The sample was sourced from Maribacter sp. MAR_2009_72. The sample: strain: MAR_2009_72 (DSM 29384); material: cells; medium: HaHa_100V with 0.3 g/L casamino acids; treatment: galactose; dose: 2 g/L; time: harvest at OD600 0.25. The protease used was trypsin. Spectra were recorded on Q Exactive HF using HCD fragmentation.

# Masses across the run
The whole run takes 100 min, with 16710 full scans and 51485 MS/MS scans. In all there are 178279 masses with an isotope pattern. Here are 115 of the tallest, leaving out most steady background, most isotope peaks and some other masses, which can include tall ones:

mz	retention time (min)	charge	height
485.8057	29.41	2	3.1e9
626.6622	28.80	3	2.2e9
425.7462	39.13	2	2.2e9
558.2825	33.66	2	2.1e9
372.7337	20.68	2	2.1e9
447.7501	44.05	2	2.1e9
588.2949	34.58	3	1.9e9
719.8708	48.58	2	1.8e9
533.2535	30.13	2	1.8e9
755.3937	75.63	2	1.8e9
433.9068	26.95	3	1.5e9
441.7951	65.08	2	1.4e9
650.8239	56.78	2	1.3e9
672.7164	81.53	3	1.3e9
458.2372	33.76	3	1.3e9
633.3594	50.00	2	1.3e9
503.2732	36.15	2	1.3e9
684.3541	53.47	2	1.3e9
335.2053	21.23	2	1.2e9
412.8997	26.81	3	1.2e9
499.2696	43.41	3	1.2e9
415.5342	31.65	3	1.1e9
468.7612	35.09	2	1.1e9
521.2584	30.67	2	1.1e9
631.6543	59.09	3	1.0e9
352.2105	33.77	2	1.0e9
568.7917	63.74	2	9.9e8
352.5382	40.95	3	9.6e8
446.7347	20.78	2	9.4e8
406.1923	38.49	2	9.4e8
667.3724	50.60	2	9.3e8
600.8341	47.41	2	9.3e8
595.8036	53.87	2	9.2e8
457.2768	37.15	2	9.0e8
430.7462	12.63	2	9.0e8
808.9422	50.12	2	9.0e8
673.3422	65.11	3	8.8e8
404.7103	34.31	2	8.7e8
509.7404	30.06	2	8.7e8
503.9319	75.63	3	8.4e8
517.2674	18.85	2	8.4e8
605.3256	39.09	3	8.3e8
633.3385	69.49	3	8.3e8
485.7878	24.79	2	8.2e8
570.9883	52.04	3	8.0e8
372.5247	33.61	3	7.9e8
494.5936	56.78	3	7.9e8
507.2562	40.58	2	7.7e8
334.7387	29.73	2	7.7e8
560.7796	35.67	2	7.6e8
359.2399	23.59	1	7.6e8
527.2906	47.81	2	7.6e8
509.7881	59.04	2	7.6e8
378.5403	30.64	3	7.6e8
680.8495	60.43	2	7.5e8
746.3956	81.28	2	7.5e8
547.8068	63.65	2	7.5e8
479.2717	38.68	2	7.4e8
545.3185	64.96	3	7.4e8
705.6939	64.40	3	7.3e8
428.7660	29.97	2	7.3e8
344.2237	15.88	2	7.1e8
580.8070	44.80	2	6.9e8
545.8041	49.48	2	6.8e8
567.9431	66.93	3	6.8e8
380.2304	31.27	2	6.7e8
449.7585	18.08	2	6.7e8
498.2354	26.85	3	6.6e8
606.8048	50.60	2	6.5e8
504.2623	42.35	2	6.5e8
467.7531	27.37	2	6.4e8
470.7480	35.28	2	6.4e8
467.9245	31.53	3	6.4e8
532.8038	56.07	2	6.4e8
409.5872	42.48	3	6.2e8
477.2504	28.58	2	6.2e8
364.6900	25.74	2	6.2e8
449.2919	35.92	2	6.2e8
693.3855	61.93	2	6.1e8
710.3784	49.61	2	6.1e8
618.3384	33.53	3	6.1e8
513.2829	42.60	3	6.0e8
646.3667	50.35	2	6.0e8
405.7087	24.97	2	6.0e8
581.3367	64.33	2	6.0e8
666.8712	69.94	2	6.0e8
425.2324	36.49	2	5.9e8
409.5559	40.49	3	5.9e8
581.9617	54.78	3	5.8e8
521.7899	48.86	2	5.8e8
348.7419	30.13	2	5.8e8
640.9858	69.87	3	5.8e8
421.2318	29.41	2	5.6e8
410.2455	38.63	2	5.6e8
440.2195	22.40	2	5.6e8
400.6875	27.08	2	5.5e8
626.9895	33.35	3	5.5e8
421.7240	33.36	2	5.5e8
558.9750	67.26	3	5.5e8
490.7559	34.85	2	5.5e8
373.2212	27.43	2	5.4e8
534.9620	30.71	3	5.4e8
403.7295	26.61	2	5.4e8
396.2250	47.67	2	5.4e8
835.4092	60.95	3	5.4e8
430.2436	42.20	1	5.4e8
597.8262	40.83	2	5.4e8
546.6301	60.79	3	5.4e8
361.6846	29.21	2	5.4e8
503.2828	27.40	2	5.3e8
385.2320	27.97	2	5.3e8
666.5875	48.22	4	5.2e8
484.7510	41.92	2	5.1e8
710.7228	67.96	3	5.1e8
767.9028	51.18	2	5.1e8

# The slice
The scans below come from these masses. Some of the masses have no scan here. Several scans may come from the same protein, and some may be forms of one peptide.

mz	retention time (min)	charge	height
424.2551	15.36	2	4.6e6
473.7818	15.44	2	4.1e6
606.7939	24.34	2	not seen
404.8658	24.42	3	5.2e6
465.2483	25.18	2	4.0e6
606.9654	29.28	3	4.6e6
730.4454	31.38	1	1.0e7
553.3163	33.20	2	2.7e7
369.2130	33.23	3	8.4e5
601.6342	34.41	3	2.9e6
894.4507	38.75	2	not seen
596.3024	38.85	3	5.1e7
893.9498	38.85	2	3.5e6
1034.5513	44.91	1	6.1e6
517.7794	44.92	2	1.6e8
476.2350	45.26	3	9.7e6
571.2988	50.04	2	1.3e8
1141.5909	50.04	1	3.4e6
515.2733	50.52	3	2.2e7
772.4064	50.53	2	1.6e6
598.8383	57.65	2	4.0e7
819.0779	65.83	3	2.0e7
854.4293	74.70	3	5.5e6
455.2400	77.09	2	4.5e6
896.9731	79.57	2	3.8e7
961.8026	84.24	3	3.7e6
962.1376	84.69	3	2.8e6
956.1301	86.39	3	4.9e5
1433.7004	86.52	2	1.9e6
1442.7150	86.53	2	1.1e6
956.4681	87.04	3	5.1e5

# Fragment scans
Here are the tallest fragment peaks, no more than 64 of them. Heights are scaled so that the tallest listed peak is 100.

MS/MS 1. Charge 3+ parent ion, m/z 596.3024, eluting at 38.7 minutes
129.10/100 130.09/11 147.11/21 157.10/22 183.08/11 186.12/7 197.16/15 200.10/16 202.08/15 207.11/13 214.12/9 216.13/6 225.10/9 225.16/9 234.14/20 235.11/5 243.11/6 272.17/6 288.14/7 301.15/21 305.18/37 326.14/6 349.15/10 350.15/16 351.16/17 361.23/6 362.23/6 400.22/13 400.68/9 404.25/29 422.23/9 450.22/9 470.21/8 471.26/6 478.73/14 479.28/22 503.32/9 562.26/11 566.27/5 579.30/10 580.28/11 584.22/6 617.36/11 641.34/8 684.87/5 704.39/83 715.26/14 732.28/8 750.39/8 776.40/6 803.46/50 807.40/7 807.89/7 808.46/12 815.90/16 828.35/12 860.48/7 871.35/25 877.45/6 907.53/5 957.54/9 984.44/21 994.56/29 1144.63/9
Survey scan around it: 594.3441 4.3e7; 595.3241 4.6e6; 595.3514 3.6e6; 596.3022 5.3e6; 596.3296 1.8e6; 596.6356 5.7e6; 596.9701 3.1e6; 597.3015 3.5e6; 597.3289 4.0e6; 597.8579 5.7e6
Interpreted peaks: [(129.10, "a2"), (130.09, "y1-NH3"), (147.11, "y1"), (157.10, "b2"), (186.12, "NV-CO internal"), (202.08, "SN internal"), (214.12, "NV internal"), (216.13, "y2-H2O"), (225.10, "SH internal"), (234.14, "y2"), (288.14, "b3"), (301.15, "VSN internal"), (305.18, "y3"), (400.22, "VSNV internal"), (404.25, "y4"), (503.32, "y5"), (617.36, "y6"), (641.34, "y12++"), (684.87, "y13++"), (704.39, "y7"), (750.39, "y14++"), (803.46, "y8"), (815.90, "y15++"), (871.35, "b8"), (984.44, "b9"), (1144.63, "y11")]
Rank 1: GVMMSHNNLVSNVVASK
Reliability: 0.99

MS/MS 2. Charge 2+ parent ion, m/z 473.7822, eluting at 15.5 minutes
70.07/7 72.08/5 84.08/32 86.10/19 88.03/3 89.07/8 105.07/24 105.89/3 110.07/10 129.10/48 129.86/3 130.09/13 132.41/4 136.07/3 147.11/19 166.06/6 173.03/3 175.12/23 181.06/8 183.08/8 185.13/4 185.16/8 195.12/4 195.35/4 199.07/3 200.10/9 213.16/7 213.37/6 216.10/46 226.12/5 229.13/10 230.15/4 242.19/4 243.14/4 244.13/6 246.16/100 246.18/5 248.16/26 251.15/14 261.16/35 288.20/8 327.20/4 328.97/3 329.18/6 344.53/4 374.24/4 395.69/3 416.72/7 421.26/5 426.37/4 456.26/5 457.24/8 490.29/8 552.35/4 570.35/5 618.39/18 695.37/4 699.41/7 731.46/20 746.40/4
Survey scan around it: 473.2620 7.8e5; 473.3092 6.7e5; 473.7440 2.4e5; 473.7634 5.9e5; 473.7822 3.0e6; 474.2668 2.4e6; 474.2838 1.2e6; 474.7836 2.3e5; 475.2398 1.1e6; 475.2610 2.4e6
Interpreted peaks: [(84.08, "imm. K-NH3"), (86.10, "imm. L/I"), (129.10, "y1-H2O"), (130.09, "y1-NH3"), (147.11, "y1"), (199.07, "b2-NH3"), (216.10, "b2"), (230.15, "y2-H2O"), (248.16, "y2"), (329.18, "b3"), (421.26, "y7-H2O++"), (490.29, "y4"), (552.35, "b5-H2O"), (570.35, "b5"), (618.39, "y5"), (699.41, "b6"), (731.46, "y6")]
Rank 1: SQIKIETK
Reliability: 0.99

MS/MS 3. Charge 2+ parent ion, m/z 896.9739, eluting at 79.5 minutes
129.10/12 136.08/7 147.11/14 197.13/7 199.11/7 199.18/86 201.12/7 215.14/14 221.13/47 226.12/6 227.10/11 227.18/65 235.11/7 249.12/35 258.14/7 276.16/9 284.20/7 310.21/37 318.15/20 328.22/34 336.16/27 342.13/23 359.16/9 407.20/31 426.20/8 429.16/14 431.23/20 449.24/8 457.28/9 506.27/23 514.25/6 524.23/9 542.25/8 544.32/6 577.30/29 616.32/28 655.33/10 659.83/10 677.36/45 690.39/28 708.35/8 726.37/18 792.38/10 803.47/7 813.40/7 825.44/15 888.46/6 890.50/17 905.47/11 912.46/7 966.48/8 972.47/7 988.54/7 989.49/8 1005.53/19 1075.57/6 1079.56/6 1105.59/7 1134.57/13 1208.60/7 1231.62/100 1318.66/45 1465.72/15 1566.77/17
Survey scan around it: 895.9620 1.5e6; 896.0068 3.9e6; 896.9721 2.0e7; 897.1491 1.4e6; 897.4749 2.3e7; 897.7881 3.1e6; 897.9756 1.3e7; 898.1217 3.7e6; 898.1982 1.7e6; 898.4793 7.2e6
Interpreted peaks: [(129.10, "y1-H2O"), (147.11, "y1"), (197.13, "IT-H2O internal"), (199.11, "PE-CO internal"), (199.18, "a2"), (201.12, "SI internal"), (215.14, "IT internal"), (221.13, "TF-CO internal"), (227.10, "PE internal"), (227.18, "b2"), (235.11, "FS internal"), (249.12, "TF internal"), (258.14, "y2-H2O"), (276.16, "y2"), (284.20, "LAV internal"), (310.21, "b3-H2O"), (318.15, "TFS-H2O internal"), (328.22, "b3"), (336.16, "TFS internal"), (342.13, "PED internal"), (407.20, "y3"), (429.16, "SPED internal"), (449.24, "ITFS internal"), (457.28, "b4-H2O"), (506.27, "y4"), (542.25, "PEDSI internal"), (544.32, "b5-H2O"), (577.30, "y5"), (616.32, "y11++"), (655.33, "PEDSIL internal"), (659.83, "y12++"), (690.39, "y6"), (803.47, "y7"), (888.46, "prec-NH3++"), (890.50, "y8"), (972.47, "b9-H2O"), (1005.53, "y9"), (1134.57, "y10"), (1231.62, "y11"), (1318.66, "y12"), (1465.72, "y13"), (1566.77, "y14")]
Rank 1: LITFSPEDSILAVMEK
Reliability: 0.99

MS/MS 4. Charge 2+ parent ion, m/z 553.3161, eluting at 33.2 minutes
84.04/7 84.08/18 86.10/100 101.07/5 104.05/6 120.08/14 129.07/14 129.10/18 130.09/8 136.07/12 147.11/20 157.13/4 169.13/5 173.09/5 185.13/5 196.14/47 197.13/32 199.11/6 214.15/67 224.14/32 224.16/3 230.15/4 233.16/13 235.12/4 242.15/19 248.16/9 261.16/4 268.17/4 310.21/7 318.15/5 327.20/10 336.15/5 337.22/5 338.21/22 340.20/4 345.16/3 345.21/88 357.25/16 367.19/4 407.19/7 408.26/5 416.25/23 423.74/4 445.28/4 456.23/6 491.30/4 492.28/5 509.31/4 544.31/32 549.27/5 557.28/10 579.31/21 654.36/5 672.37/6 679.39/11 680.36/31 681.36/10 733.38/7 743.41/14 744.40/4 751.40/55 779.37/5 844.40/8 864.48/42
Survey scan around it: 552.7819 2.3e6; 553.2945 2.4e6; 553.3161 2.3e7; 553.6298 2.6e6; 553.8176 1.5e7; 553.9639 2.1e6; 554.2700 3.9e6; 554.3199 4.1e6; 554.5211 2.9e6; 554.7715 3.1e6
Interpreted peaks: [(84.04, "imm. Q-NH3"), (84.08, "imm. K-NH3"), (86.10, "imm. L/I"), (101.07, "a1"), (129.10, "y1-H2O"), (130.09, "y1-NH3"), (136.07, "imm. Y"), (147.11, "y1"), (157.13, "IA-CO internal"), (173.09, "AT internal"), (185.13, "IA internal"), (199.11, "PT internal"), (214.15, "a2"), (224.14, "b2-H2O"), (230.15, "y2-H2O"), (242.15, "b2"), (248.16, "y2"), (318.15, "ATY-H2O internal"), (327.20, "y3-H2O"), (336.15, "ATY internal"), (337.22, "b3-H2O"), (338.21, "b3-NH3"), (345.21, "y3"), (367.19, "y7-H2O++"), (407.19, "ATYA internal"), (408.26, "b4-H2O"), (416.25, "y4"), (423.74, "y8-H2O++"), (509.31, "b5-H2O"), (544.31, "prec-H2O++"), (579.31, "y5"), (672.37, "b6-H2O"), (680.36, "y6"), (733.38, "y7-H2O"), (743.41, "b7-H2O"), (751.40, "y7"), (864.48, "y8")]
Rank 1: QIIATYAPTK
Reliability: 0.99

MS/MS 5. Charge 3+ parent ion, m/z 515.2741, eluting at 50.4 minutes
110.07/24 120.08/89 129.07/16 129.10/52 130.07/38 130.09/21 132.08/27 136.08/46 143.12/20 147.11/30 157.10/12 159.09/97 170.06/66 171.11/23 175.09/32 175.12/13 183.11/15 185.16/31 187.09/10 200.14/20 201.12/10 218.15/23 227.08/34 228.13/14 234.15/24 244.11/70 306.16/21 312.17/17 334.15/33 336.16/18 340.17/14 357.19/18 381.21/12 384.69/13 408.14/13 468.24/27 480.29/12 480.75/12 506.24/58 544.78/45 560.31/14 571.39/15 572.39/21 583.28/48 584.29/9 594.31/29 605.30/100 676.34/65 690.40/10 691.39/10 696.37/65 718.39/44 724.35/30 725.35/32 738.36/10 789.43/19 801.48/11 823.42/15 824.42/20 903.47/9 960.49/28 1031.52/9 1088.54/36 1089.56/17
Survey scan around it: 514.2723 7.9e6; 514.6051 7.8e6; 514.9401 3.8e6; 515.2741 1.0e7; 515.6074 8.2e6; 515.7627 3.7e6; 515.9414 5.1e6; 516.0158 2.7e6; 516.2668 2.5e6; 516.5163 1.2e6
Interpreted peaks: [(110.07, "imm. H"), (120.08, "imm. F"), (129.07, "GA internal"), (129.10, "y1-H2O"), (130.09, "y1-NH3"), (143.12, "GI-CO internal"), (147.11, "y1"), (157.10, "VG internal"), (159.09, "imm. W"), (171.11, "GI internal"), (200.14, "NI-CO internal"), (228.13, "NI internal"), (234.15, "y2"), (244.11, "b2"), (357.19, "b3"), (381.21, "y3"), (468.24, "y4"), (480.75, "y9++"), (544.78, "y11++"), (594.31, "y12++"), (605.30, "y5"), (676.34, "y6"), (738.36, "b8-NH3"), (789.43, "y7"), (903.47, "y8"), (960.49, "y9"), (1031.52, "y10"), (1088.54, "y11")]
Rank 1: WGIVGAGNIAHSFSK
Reliability: 0.99
From: Predicted dehydrogenase (SAMN05192545_1887, A0ABY0UHV0, Maribacter dokdonensis)
Probable co-eluting peptide: YRADVLVEDYVAK [z=3] - y2 218.15, y4 480.29, b4 506.24, b6 718.39, y6 724.35, y7 823.42

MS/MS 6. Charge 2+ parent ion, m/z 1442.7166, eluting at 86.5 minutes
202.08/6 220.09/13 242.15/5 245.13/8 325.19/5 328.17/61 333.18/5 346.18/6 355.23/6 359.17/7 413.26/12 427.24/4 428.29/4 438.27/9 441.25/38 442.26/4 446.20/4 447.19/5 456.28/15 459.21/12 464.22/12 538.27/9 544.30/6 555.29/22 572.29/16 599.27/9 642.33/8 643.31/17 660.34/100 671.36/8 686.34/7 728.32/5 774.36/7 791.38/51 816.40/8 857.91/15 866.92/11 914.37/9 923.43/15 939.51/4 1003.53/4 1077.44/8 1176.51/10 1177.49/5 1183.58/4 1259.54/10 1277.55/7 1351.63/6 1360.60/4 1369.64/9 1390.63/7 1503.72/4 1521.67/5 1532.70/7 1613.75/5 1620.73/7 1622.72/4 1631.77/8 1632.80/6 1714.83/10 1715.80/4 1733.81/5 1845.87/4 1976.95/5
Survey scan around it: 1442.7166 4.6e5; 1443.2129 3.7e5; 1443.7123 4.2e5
Interpreted peaks: [(202.08, "y2-H2O"), (220.09, "y2"), (242.15, "b3"), (245.13, "ML internal"), (328.17, "VMP internal"), (333.18, "y3"), (355.23, "b4"), (359.17, "MLN internal"), (427.24, "VMPV internal"), (428.29, "a5"), (438.27, "b5-H2O"), (441.25, "LVMP internal"), (446.20, "y4-H2O"), (447.19, "y4-NH3"), (456.28, "b5"), (459.21, "MPVM internal"), (464.22, "y4"), (555.29, "PVMLN internal"), (599.27, "PTDGLD internal"), (642.33, "y6-H2O"), (643.31, "y6-NH3"), (660.34, "y6"), (774.36, "y7-NH3"), (791.38, "y7"), (939.51, "b10"), (1003.53, "y9"), (1183.58, "b12"), (1351.63, "b14-H2O"), (1369.64, "b14"), (1532.70, "b15"), (1613.75, "b16-H2O"), (1631.77, "b16"), (1714.83, "b17-H2O")]
Rank 1: AGILTPTDGLDEGEYVTM[Oxidation]LVMPVMLNS isolated at M+2
Reliability: 0.90

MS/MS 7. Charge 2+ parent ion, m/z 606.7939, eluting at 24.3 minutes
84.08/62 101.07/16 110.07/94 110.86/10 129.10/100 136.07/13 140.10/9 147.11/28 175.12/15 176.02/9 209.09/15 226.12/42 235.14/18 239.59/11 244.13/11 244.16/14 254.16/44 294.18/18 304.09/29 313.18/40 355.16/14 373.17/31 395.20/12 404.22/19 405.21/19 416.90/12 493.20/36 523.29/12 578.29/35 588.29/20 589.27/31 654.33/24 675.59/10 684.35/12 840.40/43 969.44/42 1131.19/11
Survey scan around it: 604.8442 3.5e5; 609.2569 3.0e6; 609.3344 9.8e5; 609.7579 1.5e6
Interpreted peaks: [(84.08, "imm. K-NH3"), (129.10, "y1-H2O"), (136.07, "imm. Y"), (147.11, "y1"), (226.12, "b2-H2O"), (244.13, "b2"), (355.16, "b3-H2O"), (373.17, "b3"), (523.29, "y4"), (654.33, "y5"), (840.40, "y6"), (969.44, "y7")]
Rank 1: DKEWMGYRK
Reliability: 0.99

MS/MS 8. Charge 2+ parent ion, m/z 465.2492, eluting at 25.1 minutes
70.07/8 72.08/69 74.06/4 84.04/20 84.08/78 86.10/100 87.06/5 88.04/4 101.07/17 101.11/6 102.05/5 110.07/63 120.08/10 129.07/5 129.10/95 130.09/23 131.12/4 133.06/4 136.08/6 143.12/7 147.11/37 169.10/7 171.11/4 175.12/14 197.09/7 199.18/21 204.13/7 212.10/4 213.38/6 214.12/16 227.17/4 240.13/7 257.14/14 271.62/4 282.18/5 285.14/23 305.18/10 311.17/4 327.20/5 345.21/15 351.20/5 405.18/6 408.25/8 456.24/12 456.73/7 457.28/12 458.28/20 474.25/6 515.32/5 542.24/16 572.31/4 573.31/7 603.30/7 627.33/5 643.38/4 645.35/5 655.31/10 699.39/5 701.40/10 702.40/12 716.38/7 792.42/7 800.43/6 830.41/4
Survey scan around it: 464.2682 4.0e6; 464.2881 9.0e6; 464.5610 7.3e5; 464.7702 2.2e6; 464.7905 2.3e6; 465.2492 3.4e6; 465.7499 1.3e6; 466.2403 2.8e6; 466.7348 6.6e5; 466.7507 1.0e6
Interpreted peaks: [(70.07, "imm. P"), (72.08, "imm. V"), (74.06, "imm. T"), (84.04, "imm. E-H2O"), (84.08, "imm. K-NH3"), (86.10, "imm. L/I"), (87.06, "imm. N"), (101.11, "imm. K"), (102.05, "imm. E"), (129.10, "y1-H2O"), (130.09, "y1-NH3"), (147.11, "y1"), (197.09, "b2-NH3"), (214.12, "b2"), (327.20, "b3"), (345.21, "y3"), (456.24, "b4"), (456.73, "prec-NH3++"), (474.25, "y4"), (603.30, "y5"), (716.38, "y6")]
Rank 1: VNLEEPTK
Reliability: 0.99

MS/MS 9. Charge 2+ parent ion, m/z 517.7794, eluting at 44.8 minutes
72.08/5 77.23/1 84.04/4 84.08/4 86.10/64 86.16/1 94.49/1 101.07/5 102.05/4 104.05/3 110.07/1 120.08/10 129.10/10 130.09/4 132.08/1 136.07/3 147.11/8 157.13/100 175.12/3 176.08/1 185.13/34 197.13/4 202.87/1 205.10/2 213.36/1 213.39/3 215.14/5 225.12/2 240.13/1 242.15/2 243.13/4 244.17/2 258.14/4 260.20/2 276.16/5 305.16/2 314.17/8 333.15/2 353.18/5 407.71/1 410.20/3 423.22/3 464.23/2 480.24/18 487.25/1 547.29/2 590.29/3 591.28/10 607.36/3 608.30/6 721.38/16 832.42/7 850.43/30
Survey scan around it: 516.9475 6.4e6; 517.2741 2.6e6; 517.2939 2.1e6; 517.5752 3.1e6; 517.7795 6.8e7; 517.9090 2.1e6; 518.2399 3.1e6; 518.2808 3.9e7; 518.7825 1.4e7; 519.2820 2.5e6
Interpreted peaks: [(84.04, "imm. E-H2O"), (84.08, "imm. K-NH3"), (86.10, "imm. L/I"), (101.07, "imm. Q"), (102.05, "imm. E"), (120.08, "imm. F"), (129.10, "y1-H2O"), (130.09, "y1-NH3"), (147.11, "y1"), (157.13, "a2"), (185.13, "b2"), (205.10, "GF internal"), (215.14, "IE-CO internal"), (225.12, "IE-H2O internal"), (242.15, "LQ internal"), (243.13, "IE internal"), (258.14, "y2-H2O"), (276.16, "y2"), (314.17, "b3"), (333.15, "QGF internal"), (423.22, "y3"), (480.24, "y4"), (590.29, "y5-H2O"), (591.28, "y5-NH3"), (721.38, "y6"), (832.42, "y7-H2O"), (850.43, "y7")]
Rank 1: AIELQGFEK
Reliability: 0.99

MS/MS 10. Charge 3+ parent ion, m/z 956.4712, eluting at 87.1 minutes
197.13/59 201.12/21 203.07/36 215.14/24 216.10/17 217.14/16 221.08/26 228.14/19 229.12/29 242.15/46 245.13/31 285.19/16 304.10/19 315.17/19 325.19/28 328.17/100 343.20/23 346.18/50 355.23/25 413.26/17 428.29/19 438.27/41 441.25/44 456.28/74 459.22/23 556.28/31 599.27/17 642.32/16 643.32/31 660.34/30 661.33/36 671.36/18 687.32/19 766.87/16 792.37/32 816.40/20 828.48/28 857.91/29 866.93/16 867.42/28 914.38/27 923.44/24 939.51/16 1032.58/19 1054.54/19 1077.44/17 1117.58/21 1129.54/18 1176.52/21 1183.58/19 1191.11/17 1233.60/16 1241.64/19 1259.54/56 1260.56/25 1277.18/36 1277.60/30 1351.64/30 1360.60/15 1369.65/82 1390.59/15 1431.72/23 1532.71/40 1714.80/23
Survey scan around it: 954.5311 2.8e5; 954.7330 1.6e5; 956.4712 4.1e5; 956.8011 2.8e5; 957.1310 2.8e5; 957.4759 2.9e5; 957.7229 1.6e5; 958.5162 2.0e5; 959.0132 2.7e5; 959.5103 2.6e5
Interpreted peaks: [(203.07, "y2-H2O"), (221.08, "y2"), (242.15, "b3"), (328.17, "VMP internal"), (346.18, "TML internal"), (355.23, "b4"), (428.29, "a5"), (438.27, "b5-H2O"), (441.25, "LVMP internal"), (456.28, "b5"), (556.28, "PVMLN[Deamidated] internal"), (599.27, "PTDGLD internal"), (643.32, "y6-H2O"), (661.33, "y6"), (792.37, "y7"), (939.51, "b10"), (1054.54, "b11"), (1183.58, "b12"), (1351.64, "b14-H2O"), (1369.65, "b14"), (1532.71, "b15"), (1714.80, "b17-H2O")]
Rank 1: AGILTPTDGLDEGEYVTMLVMPVMLN[Deamidated]S
Reliability: 0.80
Alternatives: AGILTPTDGLDEGEYVTMLVMPVMLNS isolated at M+1 (0.10)

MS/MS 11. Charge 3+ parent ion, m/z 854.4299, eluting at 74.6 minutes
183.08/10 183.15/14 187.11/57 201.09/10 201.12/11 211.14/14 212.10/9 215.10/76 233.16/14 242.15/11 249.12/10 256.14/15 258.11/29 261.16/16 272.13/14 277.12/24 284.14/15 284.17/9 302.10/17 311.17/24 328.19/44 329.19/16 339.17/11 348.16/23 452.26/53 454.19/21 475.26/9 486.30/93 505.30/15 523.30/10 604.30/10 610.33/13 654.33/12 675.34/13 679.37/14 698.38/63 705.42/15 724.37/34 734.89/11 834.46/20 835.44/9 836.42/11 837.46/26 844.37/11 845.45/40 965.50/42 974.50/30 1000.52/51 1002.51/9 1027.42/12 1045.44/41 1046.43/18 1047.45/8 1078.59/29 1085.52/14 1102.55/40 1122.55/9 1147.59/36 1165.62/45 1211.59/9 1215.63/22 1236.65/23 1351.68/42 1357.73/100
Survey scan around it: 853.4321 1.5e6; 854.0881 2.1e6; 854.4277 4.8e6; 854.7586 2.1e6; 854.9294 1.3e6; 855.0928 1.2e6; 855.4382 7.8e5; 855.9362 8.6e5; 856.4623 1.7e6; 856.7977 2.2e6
Interpreted peaks: [(187.11, "a2"), (215.10, "b2"), (272.13, "VDG internal"), (284.17, "y2"), (302.10, "DGE internal"), (328.19, "b3"), (348.16, "FEA internal"), (452.26, "y4"), (475.26, "b4"), (523.30, "y5"), (604.30, "b5"), (610.33, "y6"), (675.34, "b6"), (679.37, "y12++"), (724.37, "y7"), (734.89, "y13-NH3++"), (837.46, "y8"), (1000.52, "y9"), (1147.59, "y10"), (1357.73, "y12")]
Rank 1: DVIFEAVDGEQPLFYINSAPAHK isolated at M+1
Reliability: 0.99

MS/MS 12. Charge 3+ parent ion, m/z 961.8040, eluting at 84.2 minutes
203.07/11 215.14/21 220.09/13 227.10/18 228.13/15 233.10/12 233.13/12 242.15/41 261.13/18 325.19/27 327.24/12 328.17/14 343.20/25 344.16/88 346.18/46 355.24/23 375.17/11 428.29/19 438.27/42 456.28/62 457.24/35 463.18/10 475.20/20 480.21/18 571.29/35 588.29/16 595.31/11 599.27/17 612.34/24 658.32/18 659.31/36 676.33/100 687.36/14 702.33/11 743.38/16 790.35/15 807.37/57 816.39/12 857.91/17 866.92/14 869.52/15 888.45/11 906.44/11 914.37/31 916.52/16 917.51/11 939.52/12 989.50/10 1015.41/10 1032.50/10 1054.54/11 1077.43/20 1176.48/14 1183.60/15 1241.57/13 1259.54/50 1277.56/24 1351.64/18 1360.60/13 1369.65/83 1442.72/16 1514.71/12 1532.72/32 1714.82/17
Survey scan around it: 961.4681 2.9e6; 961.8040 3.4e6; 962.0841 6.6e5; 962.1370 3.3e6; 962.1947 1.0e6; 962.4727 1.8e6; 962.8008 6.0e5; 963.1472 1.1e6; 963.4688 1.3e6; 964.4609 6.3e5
Interpreted peaks: [(203.07, "y2-NH3"), (215.14, "LT internal"), (220.09, "y2"), (228.13, "LN internal"), (233.10, "TM internal"), (233.13, "M[Oxidation]L-CO internal"), (242.15, "b3"), (261.13, "M[Oxidation]L internal"), (327.24, "a4"), (328.17, "VMP internal"), (344.16, "PVM[Oxidation] internal"), (346.18, "TML internal"), (355.24, "b4"), (375.17, "M[Oxidation]LN internal"), (428.29, "a5"), (438.27, "b5-H2O"), (456.28, "b5"), (463.18, "y4-NH3"), (475.20, "MPVM[Oxidation] internal"), (480.21, "y4"), (571.29, "PVM[Oxidation]LN internal"), (599.27, "PTDGLD internal"), (612.34, "y6-CH4SO"), (658.32, "y6-H2O"), (659.31, "y6-NH3"), (676.33, "y6"), (743.38, "y7-CH4SO"), (790.35, "y7-NH3"), (807.37, "y7"), (906.44, "y8"), (939.52, "b10"), (1054.54, "b11"), (1183.60, "b12"), (1351.64, "b14-H2O"), (1369.65, "b14"), (1514.71, "b15-H2O"), (1532.72, "b15"), (1714.82, "b17-H2O")]
Rank 1: AGILTPTDGLDEGEYVTMLVMPVM[Oxidation]LNS isolated at M+1
Reliability: 0.99

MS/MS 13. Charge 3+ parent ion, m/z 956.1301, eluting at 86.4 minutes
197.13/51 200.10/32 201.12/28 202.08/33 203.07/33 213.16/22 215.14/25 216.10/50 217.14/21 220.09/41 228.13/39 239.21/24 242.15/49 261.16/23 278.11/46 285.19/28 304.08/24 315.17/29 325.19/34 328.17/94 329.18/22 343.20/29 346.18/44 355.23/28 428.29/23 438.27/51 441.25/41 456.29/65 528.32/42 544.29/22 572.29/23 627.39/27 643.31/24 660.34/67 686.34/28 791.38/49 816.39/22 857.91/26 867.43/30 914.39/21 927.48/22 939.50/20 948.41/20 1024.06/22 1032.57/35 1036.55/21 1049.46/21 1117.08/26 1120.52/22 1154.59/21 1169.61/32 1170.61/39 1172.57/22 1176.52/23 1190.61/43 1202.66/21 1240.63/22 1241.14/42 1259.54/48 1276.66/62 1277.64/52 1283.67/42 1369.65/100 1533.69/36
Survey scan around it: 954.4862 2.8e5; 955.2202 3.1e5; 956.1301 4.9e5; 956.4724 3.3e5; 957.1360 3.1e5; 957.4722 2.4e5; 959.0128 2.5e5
Interpreted peaks: [(202.08, "y2-H2O"), (203.07, "y2-NH3"), (220.09, "y2"), (242.15, "b3"), (315.17, "y3-H2O"), (328.17, "VMP internal"), (346.18, "TML internal"), (355.23, "b4"), (438.27, "b5-H2O"), (441.25, "LVMP internal"), (456.29, "b5"), (643.31, "y6-NH3"), (660.34, "y6"), (791.38, "y7"), (939.50, "b10"), (1036.55, "b11-H2O"), (1240.63, "b13"), (1369.65, "b14")]
Rank 1: AGILTPTDGLDEGEYVTMLVMPVMLNS
Reliability: 0.90

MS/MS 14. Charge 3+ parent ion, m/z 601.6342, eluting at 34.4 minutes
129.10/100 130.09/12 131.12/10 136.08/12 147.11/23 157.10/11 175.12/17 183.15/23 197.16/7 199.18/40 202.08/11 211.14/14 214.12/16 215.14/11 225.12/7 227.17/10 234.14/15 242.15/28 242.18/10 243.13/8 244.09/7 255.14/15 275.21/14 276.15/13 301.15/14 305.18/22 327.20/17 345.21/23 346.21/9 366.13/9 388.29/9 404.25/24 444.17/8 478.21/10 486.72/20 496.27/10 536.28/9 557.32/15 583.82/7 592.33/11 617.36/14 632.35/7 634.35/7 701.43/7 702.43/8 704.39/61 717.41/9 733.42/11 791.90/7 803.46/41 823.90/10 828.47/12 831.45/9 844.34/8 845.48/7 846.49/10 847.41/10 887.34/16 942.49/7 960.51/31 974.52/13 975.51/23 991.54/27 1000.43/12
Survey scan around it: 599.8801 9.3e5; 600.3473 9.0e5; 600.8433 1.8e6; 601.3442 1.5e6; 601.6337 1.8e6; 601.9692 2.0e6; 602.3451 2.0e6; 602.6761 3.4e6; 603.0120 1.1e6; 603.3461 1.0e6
Compared with scan 1, the neutral mass is about 16.00 Da heavier. Recurring here: that scan's b2, y1, y2, y3, y4, y6, y7 and y8. Shifted by that mass, divided by the ion's charge: scan 1's b8 to 887.34, b9 to 1000.43, y15++ to 823.90.
Interpreted peaks: [(129.10, "a2"), (130.09, "y1-NH3"), (147.11, "y1"), (157.10, "b2"), (234.14, "y2"), (305.18, "y3"), (327.20, "NLV internal"), (404.25, "y4"), (444.17, "b8++"), (617.36, "y6"), (632.35, "y12-H2O++"), (704.39, "y7"), (791.90, "y15-CH4SO++"), (803.46, "y8"), (823.90, "y15++"), (887.34, "b8"), (1000.43, "b9")]
Rank 1: GVMM[Oxidation]SHNNLVSNVVASK
Reliability: 0.60
Alternatives: GVM[Oxidation]MSHNNLVSNVVASK (0.40)

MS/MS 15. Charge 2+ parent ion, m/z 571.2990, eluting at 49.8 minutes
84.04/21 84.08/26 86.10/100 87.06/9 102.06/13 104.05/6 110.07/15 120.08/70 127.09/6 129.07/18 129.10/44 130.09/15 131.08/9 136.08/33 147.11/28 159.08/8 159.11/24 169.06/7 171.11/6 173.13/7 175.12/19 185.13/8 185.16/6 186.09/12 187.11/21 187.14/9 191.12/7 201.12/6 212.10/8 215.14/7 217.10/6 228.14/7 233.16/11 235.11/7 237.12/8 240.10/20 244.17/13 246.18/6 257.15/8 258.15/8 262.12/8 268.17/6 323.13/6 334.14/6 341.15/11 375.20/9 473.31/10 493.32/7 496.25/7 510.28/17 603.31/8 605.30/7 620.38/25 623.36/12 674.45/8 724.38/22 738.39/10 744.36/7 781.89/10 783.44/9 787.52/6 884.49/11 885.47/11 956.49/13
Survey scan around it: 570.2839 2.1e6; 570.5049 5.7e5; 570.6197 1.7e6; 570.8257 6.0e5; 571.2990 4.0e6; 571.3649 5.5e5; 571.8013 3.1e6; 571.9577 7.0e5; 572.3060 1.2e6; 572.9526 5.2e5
Interpreted peaks: [(84.04, "imm. E-H2O"), (84.08, "imm. K-NH3"), (86.10, "imm. L/I"), (87.06, "imm. N"), (102.06, "a1"), (120.08, "imm. F"), (129.10, "y1-H2O"), (130.09, "y1-NH3"), (136.08, "imm. Y"), (147.11, "y1"), (240.10, "b2-H2O"), (246.18, "y2"), (341.15, "b3-H2O"), (375.20, "FNL internal"), (473.31, "y4"), (620.38, "y5"), (783.44, "y6"), (884.49, "y7")]
Rank 1: EQTYFNLVK
Reliability: 0.99

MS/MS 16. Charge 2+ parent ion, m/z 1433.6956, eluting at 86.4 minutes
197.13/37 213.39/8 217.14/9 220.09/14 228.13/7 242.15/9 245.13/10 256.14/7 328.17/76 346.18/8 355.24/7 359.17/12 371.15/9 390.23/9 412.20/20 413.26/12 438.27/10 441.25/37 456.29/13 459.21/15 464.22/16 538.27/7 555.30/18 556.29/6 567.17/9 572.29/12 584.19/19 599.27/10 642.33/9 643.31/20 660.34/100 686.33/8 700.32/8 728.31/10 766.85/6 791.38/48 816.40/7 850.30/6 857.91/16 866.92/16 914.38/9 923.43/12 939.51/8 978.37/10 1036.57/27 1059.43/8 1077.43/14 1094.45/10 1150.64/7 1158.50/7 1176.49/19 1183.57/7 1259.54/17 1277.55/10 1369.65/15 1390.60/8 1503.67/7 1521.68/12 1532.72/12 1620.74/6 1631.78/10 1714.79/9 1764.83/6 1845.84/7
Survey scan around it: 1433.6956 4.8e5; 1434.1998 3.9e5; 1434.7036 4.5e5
The same neutral mass as scan 13, at another charge and at about the same time. The peaks in common include that scan's b3, b4, b5, b10, b14, y2, y6 and y7.
Interpreted peaks: [(220.09, "y2"), (242.15, "b3"), (328.17, "VMP internal"), (355.24, "b4"), (359.17, "MLN internal"), (371.15, "PTDG internal"), (438.27, "b5-H2O"), (441.25, "LVMP internal"), (456.29, "b5"), (459.21, "MPVM internal"), (464.22, "y4"), (555.30, "PVMLN internal"), (599.27, "PTDGLD internal"), (642.33, "y6-H2O"), (643.31, "y6-NH3"), (660.34, "y6"), (791.38, "y7"), (939.51, "b10"), (1183.57, "b12"), (1369.65, "b14"), (1532.72, "b15"), (1631.78, "b16"), (1845.84, "b18-H2O")]
Rank 1: AGILTPTDGLDEGEYVTMLVMPVMLNS
Reliability: 0.90

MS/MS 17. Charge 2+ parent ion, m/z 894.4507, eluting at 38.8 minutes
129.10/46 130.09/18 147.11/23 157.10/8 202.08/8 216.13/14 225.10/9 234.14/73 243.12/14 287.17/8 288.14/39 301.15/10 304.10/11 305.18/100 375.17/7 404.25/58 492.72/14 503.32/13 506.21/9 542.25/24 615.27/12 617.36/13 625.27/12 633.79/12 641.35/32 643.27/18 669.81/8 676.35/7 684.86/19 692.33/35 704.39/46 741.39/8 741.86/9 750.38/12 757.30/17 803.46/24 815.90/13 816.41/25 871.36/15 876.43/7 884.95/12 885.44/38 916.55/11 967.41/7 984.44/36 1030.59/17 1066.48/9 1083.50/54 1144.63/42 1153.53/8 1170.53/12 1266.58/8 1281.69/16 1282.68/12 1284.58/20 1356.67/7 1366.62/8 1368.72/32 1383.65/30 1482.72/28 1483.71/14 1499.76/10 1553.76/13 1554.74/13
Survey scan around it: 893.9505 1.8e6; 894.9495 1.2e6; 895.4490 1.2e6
Interpreted peaks: [(129.10, "a2"), (130.09, "y1-NH3"), (147.11, "y1"), (157.10, "b2"), (202.08, "SN internal"), (216.13, "y2-H2O"), (225.10, "SH internal"), (234.14, "y2"), (287.17, "y3-H2O"), (288.14, "b3"), (301.15, "VSN internal"), (305.18, "y3"), (404.25, "y4"), (492.72, "b9++"), (503.32, "y5"), (506.21, "b5"), (542.25, "b10++"), (615.27, "a6"), (617.36, "y6"), (625.27, "b6-H2O"), (633.79, "b12-H2O++"), (641.35, "y12++"), (643.27, "b6"), (676.35, "y13-NH3++"), (684.86, "y13++"), (692.33, "b13++"), (704.39, "y7"), (741.39, "y14-H2O++"), (741.86, "b14++"), (750.38, "y14++"), (757.30, "b7"), (803.46, "y8"), (815.90, "y15++"), (816.41, "y15++ iso1"), (871.36, "b8"), (884.95, "prec-H2O++"), (885.44, "prec-NH3++"), (916.55, "y9"), (967.41, "b9-NH3"), (984.44, "b9"), (1030.59, "y10"), (1066.48, "b10-NH3"), (1083.50, "b10"), (1144.63, "y11"), (1170.53, "b11"), (1266.58, "b12-H2O"), (1281.69, "y12"), (1284.58, "b12"), (1366.62, "b13-NH3"), (1368.72, "y13"), (1383.65, "b13"), (1482.72, "b14"), (1499.76, "y14"), (1553.76, "b15")]
Rank 1: GVMMSHNNLVSNVVASK isolated at M+1
Reliability: 0.99

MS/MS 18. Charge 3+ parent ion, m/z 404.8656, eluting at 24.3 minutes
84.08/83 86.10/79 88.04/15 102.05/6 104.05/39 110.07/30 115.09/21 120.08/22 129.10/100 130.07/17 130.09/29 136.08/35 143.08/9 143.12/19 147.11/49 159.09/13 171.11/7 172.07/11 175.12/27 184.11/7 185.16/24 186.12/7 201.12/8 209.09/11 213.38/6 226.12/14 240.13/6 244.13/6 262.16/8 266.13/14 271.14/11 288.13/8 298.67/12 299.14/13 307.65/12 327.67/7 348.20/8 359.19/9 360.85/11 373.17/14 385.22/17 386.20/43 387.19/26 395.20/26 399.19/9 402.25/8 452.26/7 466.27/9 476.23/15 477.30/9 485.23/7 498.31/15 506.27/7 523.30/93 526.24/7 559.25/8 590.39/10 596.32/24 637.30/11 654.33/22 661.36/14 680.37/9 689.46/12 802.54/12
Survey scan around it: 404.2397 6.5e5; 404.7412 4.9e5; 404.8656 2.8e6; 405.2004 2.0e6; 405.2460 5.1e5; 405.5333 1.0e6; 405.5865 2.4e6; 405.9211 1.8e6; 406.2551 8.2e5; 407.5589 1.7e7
Same neutral mass as scan 7, in a different charge state and at about the same time. The peaks in common include that scan's b2, b3, y1, y4 and y5.
Interpreted peaks: [(84.08, "imm. K-NH3"), (88.04, "a1"), (102.05, "imm. E"), (104.05, "imm. M"), (129.10, "y1-H2O"), (130.09, "y1-NH3"), (136.08, "imm. Y"), (147.11, "y1"), (159.09, "imm. W"), (226.12, "b2-H2O"), (244.13, "b2"), (262.16, "y4++"), (327.67, "y5++"), (373.17, "b3"), (399.19, "prec-NH3+++"), (466.27, "y3"), (476.23, "y7-H2O++"), (485.23, "y7++"), (506.27, "y4-NH3"), (523.30, "y4"), (559.25, "b4"), (637.30, "y5-NH3"), (654.33, "y5")]
Rank 1: DKEWMGYRK
Reliability: 0.99

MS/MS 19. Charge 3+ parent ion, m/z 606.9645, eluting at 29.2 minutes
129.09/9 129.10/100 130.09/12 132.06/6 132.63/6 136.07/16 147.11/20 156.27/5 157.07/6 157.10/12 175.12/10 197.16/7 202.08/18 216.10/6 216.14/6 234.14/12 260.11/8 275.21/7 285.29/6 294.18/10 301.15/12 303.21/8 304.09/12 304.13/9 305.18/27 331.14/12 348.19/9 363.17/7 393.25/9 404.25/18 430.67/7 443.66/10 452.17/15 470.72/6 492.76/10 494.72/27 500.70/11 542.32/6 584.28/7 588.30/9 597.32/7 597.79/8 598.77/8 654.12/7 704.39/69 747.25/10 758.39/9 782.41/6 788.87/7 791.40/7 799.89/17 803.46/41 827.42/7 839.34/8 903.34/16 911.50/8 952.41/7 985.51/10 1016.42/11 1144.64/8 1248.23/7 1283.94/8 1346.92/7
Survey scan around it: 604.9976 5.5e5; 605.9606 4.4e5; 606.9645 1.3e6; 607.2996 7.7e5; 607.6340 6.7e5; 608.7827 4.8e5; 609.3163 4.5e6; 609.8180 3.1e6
Relative to scan 1, this peptide measures about 31.99 Da heavier. Shared peaks include that scan's b2, y1, y2, y3, y4, y7, y8 and y11. Shifted by that mass: that scan's b8 to 903.34, b9 to 1016.42.
Interpreted peaks: [(129.10, "a2"), (130.09, "y1-NH3"), (147.11, "y1"), (157.10, "b2"), (202.08, "SN internal"), (216.14, "y2-H2O"), (234.14, "y2"), (301.15, "VSN internal"), (305.18, "y3"), (404.25, "y4"), (443.66, "b8-NH3++"), (452.17, "b8++"), (704.39, "y7"), (758.39, "y14++"), (803.46, "y8"), (839.34, "b8-CH4SO"), (903.34, "b8"), (1016.42, "b9"), (1144.64, "y11")]
Rank 1: GVM[Oxidation]M[Oxidation]SHNNLVSNVVASK
Reliability: 0.99

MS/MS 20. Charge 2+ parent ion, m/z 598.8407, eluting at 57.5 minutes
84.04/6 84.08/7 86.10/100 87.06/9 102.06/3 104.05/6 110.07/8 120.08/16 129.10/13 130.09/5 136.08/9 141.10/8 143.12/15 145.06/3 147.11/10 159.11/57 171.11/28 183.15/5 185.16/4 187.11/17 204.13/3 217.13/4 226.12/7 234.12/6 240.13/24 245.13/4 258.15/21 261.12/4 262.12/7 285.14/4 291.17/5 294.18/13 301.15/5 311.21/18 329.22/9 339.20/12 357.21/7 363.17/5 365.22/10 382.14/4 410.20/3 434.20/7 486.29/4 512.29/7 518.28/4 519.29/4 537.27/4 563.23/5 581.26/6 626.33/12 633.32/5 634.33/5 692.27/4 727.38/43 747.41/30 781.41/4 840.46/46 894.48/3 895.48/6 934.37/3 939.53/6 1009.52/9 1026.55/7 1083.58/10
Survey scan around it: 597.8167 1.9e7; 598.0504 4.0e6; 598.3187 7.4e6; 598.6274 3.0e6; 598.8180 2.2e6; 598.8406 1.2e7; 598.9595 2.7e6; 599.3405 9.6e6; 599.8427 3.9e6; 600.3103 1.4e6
Interpreted peaks: [(84.08, "imm. K-NH3"), (86.10, "imm. L/I"), (87.06, "imm. N"), (120.08, "imm. F"), (129.10, "y1-H2O"), (130.09, "y1-NH3"), (143.12, "a2"), (145.06, "GS internal"), (147.11, "y1"), (159.11, "SV-CO internal"), (171.11, "b2"), (187.11, "SV internal"), (240.13, "b3-H2O"), (258.15, "b3"), (294.18, "y2"), (329.22, "a4"), (339.20, "b4-H2O"), (357.21, "b4"), (363.17, "TNF internal"), (365.22, "y3"), (434.20, "TNFA internal"), (512.29, "y4"), (626.33, "y5"), (727.38, "y6"), (840.46, "y7"), (939.53, "y8"), (1083.58, "y10")]
Rank 1: LGSVITNFAFK
Reliability: 0.90

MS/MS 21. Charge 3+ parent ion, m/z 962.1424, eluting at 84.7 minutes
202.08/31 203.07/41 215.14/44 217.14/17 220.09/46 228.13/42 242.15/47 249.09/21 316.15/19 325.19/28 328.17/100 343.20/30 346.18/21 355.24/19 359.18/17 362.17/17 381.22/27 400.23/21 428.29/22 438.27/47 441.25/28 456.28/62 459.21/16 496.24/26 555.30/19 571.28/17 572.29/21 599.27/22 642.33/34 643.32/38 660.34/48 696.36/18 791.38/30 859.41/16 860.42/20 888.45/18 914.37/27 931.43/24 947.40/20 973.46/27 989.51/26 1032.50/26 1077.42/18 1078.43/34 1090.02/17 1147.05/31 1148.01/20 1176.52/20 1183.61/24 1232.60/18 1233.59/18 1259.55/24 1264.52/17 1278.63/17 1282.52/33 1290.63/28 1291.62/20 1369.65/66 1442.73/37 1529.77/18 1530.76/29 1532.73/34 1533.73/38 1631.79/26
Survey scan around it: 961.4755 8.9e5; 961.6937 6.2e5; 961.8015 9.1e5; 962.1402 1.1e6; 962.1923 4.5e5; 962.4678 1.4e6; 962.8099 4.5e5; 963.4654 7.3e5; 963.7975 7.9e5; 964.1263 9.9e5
Interpreted peaks: [(202.08, "y2-H2O"), (203.07, "y2-NH3"), (220.09, "y2"), (242.15, "b3"), (316.15, "y3-NH3"), (328.17, "VMP internal"), (355.24, "b4"), (359.18, "MLN internal"), (428.29, "a5"), (438.27, "b5-H2O"), (441.25, "LVMP internal"), (456.28, "b5"), (459.21, "MPVM internal"), (555.30, "PVMLN internal"), (599.27, "PTDGLD internal"), (642.33, "y6-H2O"), (643.32, "y6-NH3"), (660.34, "y6"), (791.38, "y7"), (1233.59, "y11-H2O"), (1369.65, "b14"), (1532.73, "b15"), (1533.73, "b15 iso1"), (1631.79, "b16")]
Rank 1: AGILTPTDGLDEGEYVTM[Oxidation]LVMPVMLNS isolated at M+2
Reliability: 0.90

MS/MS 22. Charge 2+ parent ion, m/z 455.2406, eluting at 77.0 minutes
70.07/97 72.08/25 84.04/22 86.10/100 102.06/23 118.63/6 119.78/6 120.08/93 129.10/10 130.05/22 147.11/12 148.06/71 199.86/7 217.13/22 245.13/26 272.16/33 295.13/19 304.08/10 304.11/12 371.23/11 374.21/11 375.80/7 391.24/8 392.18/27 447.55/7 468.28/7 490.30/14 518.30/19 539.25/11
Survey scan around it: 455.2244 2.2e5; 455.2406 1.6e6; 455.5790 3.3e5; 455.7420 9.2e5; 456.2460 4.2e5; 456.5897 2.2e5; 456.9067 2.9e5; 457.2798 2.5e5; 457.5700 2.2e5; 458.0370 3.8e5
Interpreted peaks: [(70.07, "imm. P"), (72.08, "imm. V"), (84.04, "imm. E-H2O"), (86.10, "imm. L/I"), (102.06, "imm. E"), (120.08, "imm. F"), (130.05, "y1-H2O"), (148.06, "y1"), (217.13, "FP-CO internal"), (245.13, "FP internal"), (272.16, "b3"), (295.13, "y2"), (371.23, "b4"), (392.18, "y3"), (490.30, "a5"), (518.30, "b5"), (539.25, "y4")]
Rank 1: TGIVFPFE
Reliability: 0.99
From: Predicted dehydrogenase (SAMN05192545_1887, A0ABY0UHV0, Maribacter dokdonensis)

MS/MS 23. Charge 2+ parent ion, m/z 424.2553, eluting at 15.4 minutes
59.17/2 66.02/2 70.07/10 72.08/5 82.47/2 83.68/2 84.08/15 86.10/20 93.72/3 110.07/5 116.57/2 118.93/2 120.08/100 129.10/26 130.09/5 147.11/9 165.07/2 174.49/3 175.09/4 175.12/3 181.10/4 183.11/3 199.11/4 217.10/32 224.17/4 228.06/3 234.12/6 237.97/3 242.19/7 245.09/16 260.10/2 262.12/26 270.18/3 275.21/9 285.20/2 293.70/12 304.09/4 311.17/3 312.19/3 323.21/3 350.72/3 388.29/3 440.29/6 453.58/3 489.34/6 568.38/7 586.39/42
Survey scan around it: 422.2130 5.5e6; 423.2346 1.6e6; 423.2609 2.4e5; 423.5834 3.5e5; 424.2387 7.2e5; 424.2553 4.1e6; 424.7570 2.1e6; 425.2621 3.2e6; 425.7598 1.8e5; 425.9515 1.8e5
Interpreted peaks: [(70.07, "imm. P"), (84.08, "imm. K-NH3"), (86.10, "imm. L/I"), (120.08, "imm. F"), (129.10, "y1-H2O"), (130.09, "y1-NH3"), (147.11, "y1"), (181.10, "PT-H2O internal"), (199.11, "PT internal"), (234.12, "a2"), (242.19, "IK internal"), (245.09, "b2-NH3"), (262.12, "b2"), (275.21, "y2"), (293.70, "y5++"), (312.19, "PTI internal"), (350.72, "y6++"), (388.29, "y3"), (440.29, "PTIK internal"), (489.34, "y4"), (568.38, "y5-H2O"), (586.39, "y5")]
Rank 1: FNPTIKK
Reliability: 0.99
From: Predicted dehydrogenase (SAMN05192545_1887, A0ABY0UHV0, Maribacter dokdonensis)

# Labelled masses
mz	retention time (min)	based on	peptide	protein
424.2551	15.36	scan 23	FNPTIKK	Predicted dehydrogenase (A0ABY0UHV0)
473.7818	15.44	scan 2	SQIKIETK	-
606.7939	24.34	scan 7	DKEWMGYRK	-
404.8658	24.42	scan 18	DKEWMGYRK	-
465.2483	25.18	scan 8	VNLEEPTK	-
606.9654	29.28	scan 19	GVM[Oxidation]M[Oxidation]SHNNLVSNVVASK	-
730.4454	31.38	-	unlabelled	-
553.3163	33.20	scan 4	QIIATYAPTK	-
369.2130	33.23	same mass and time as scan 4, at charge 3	QIIATYAPTK	-
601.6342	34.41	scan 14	GVMM[Oxidation]SHNNLVSNVVASK (site uncertain)	-
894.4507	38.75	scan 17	GVMMSHNNLVSNVVASK isolated at M+1	-
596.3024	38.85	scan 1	GVMMSHNNLVSNVVASK	-
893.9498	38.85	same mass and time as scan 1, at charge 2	GVMMSHNNLVSNVVASK	-
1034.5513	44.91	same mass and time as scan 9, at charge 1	AIELQGFEK	-
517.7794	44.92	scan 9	AIELQGFEK	-
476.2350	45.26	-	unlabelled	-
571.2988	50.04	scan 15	EQTYFNLVK	-
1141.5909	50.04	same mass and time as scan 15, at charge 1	EQTYFNLVK	-
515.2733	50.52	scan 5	WGIVGAGNIAHSFSK	Predicted dehydrogenase (A0ABY0UHV0)
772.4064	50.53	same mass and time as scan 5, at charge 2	WGIVGAGNIAHSFSK	Predicted dehydrogenase (A0ABY0UHV0)
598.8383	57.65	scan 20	LGSVITNFAFK	-
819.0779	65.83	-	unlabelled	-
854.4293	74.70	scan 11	DVIFEAVDGEQPLFYINSAPAHK isolated at M+1	-
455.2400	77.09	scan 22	TGIVFPFE	Predicted dehydrogenase (A0ABY0UHV0)
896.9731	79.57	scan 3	LITFSPEDSILAVMEK	-
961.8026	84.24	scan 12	AGILTPTDGLDEGEYVTMLVMPVM[Oxidation]LNS isolated at M+1	-
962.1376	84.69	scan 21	AGILTPTDGLDEGEYVTM[Oxidation]LVMPVMLNS isolated at M+2	-
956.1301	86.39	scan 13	AGILTPTDGLDEGEYVTMLVMPVMLNS	-
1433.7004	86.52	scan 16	AGILTPTDGLDEGEYVTMLVMPVMLNS	-
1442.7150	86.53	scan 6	AGILTPTDGLDEGEYVTM[Oxidation]LVMPVMLNS isolated at M+2	-
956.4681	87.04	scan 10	AGILTPTDGLDEGEYVTMLVMPVMLN[Deamidated]S (uncertain)	-

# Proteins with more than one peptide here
- Scans 5, 22 and 23: 3 peptides of Predicted dehydrogenase (SAMN05192545_1887, A0ABY0UHV0, Maribacter dokdonensis). These scans cover residues 4-18, 125-131 and 316-323 of its 323 residues.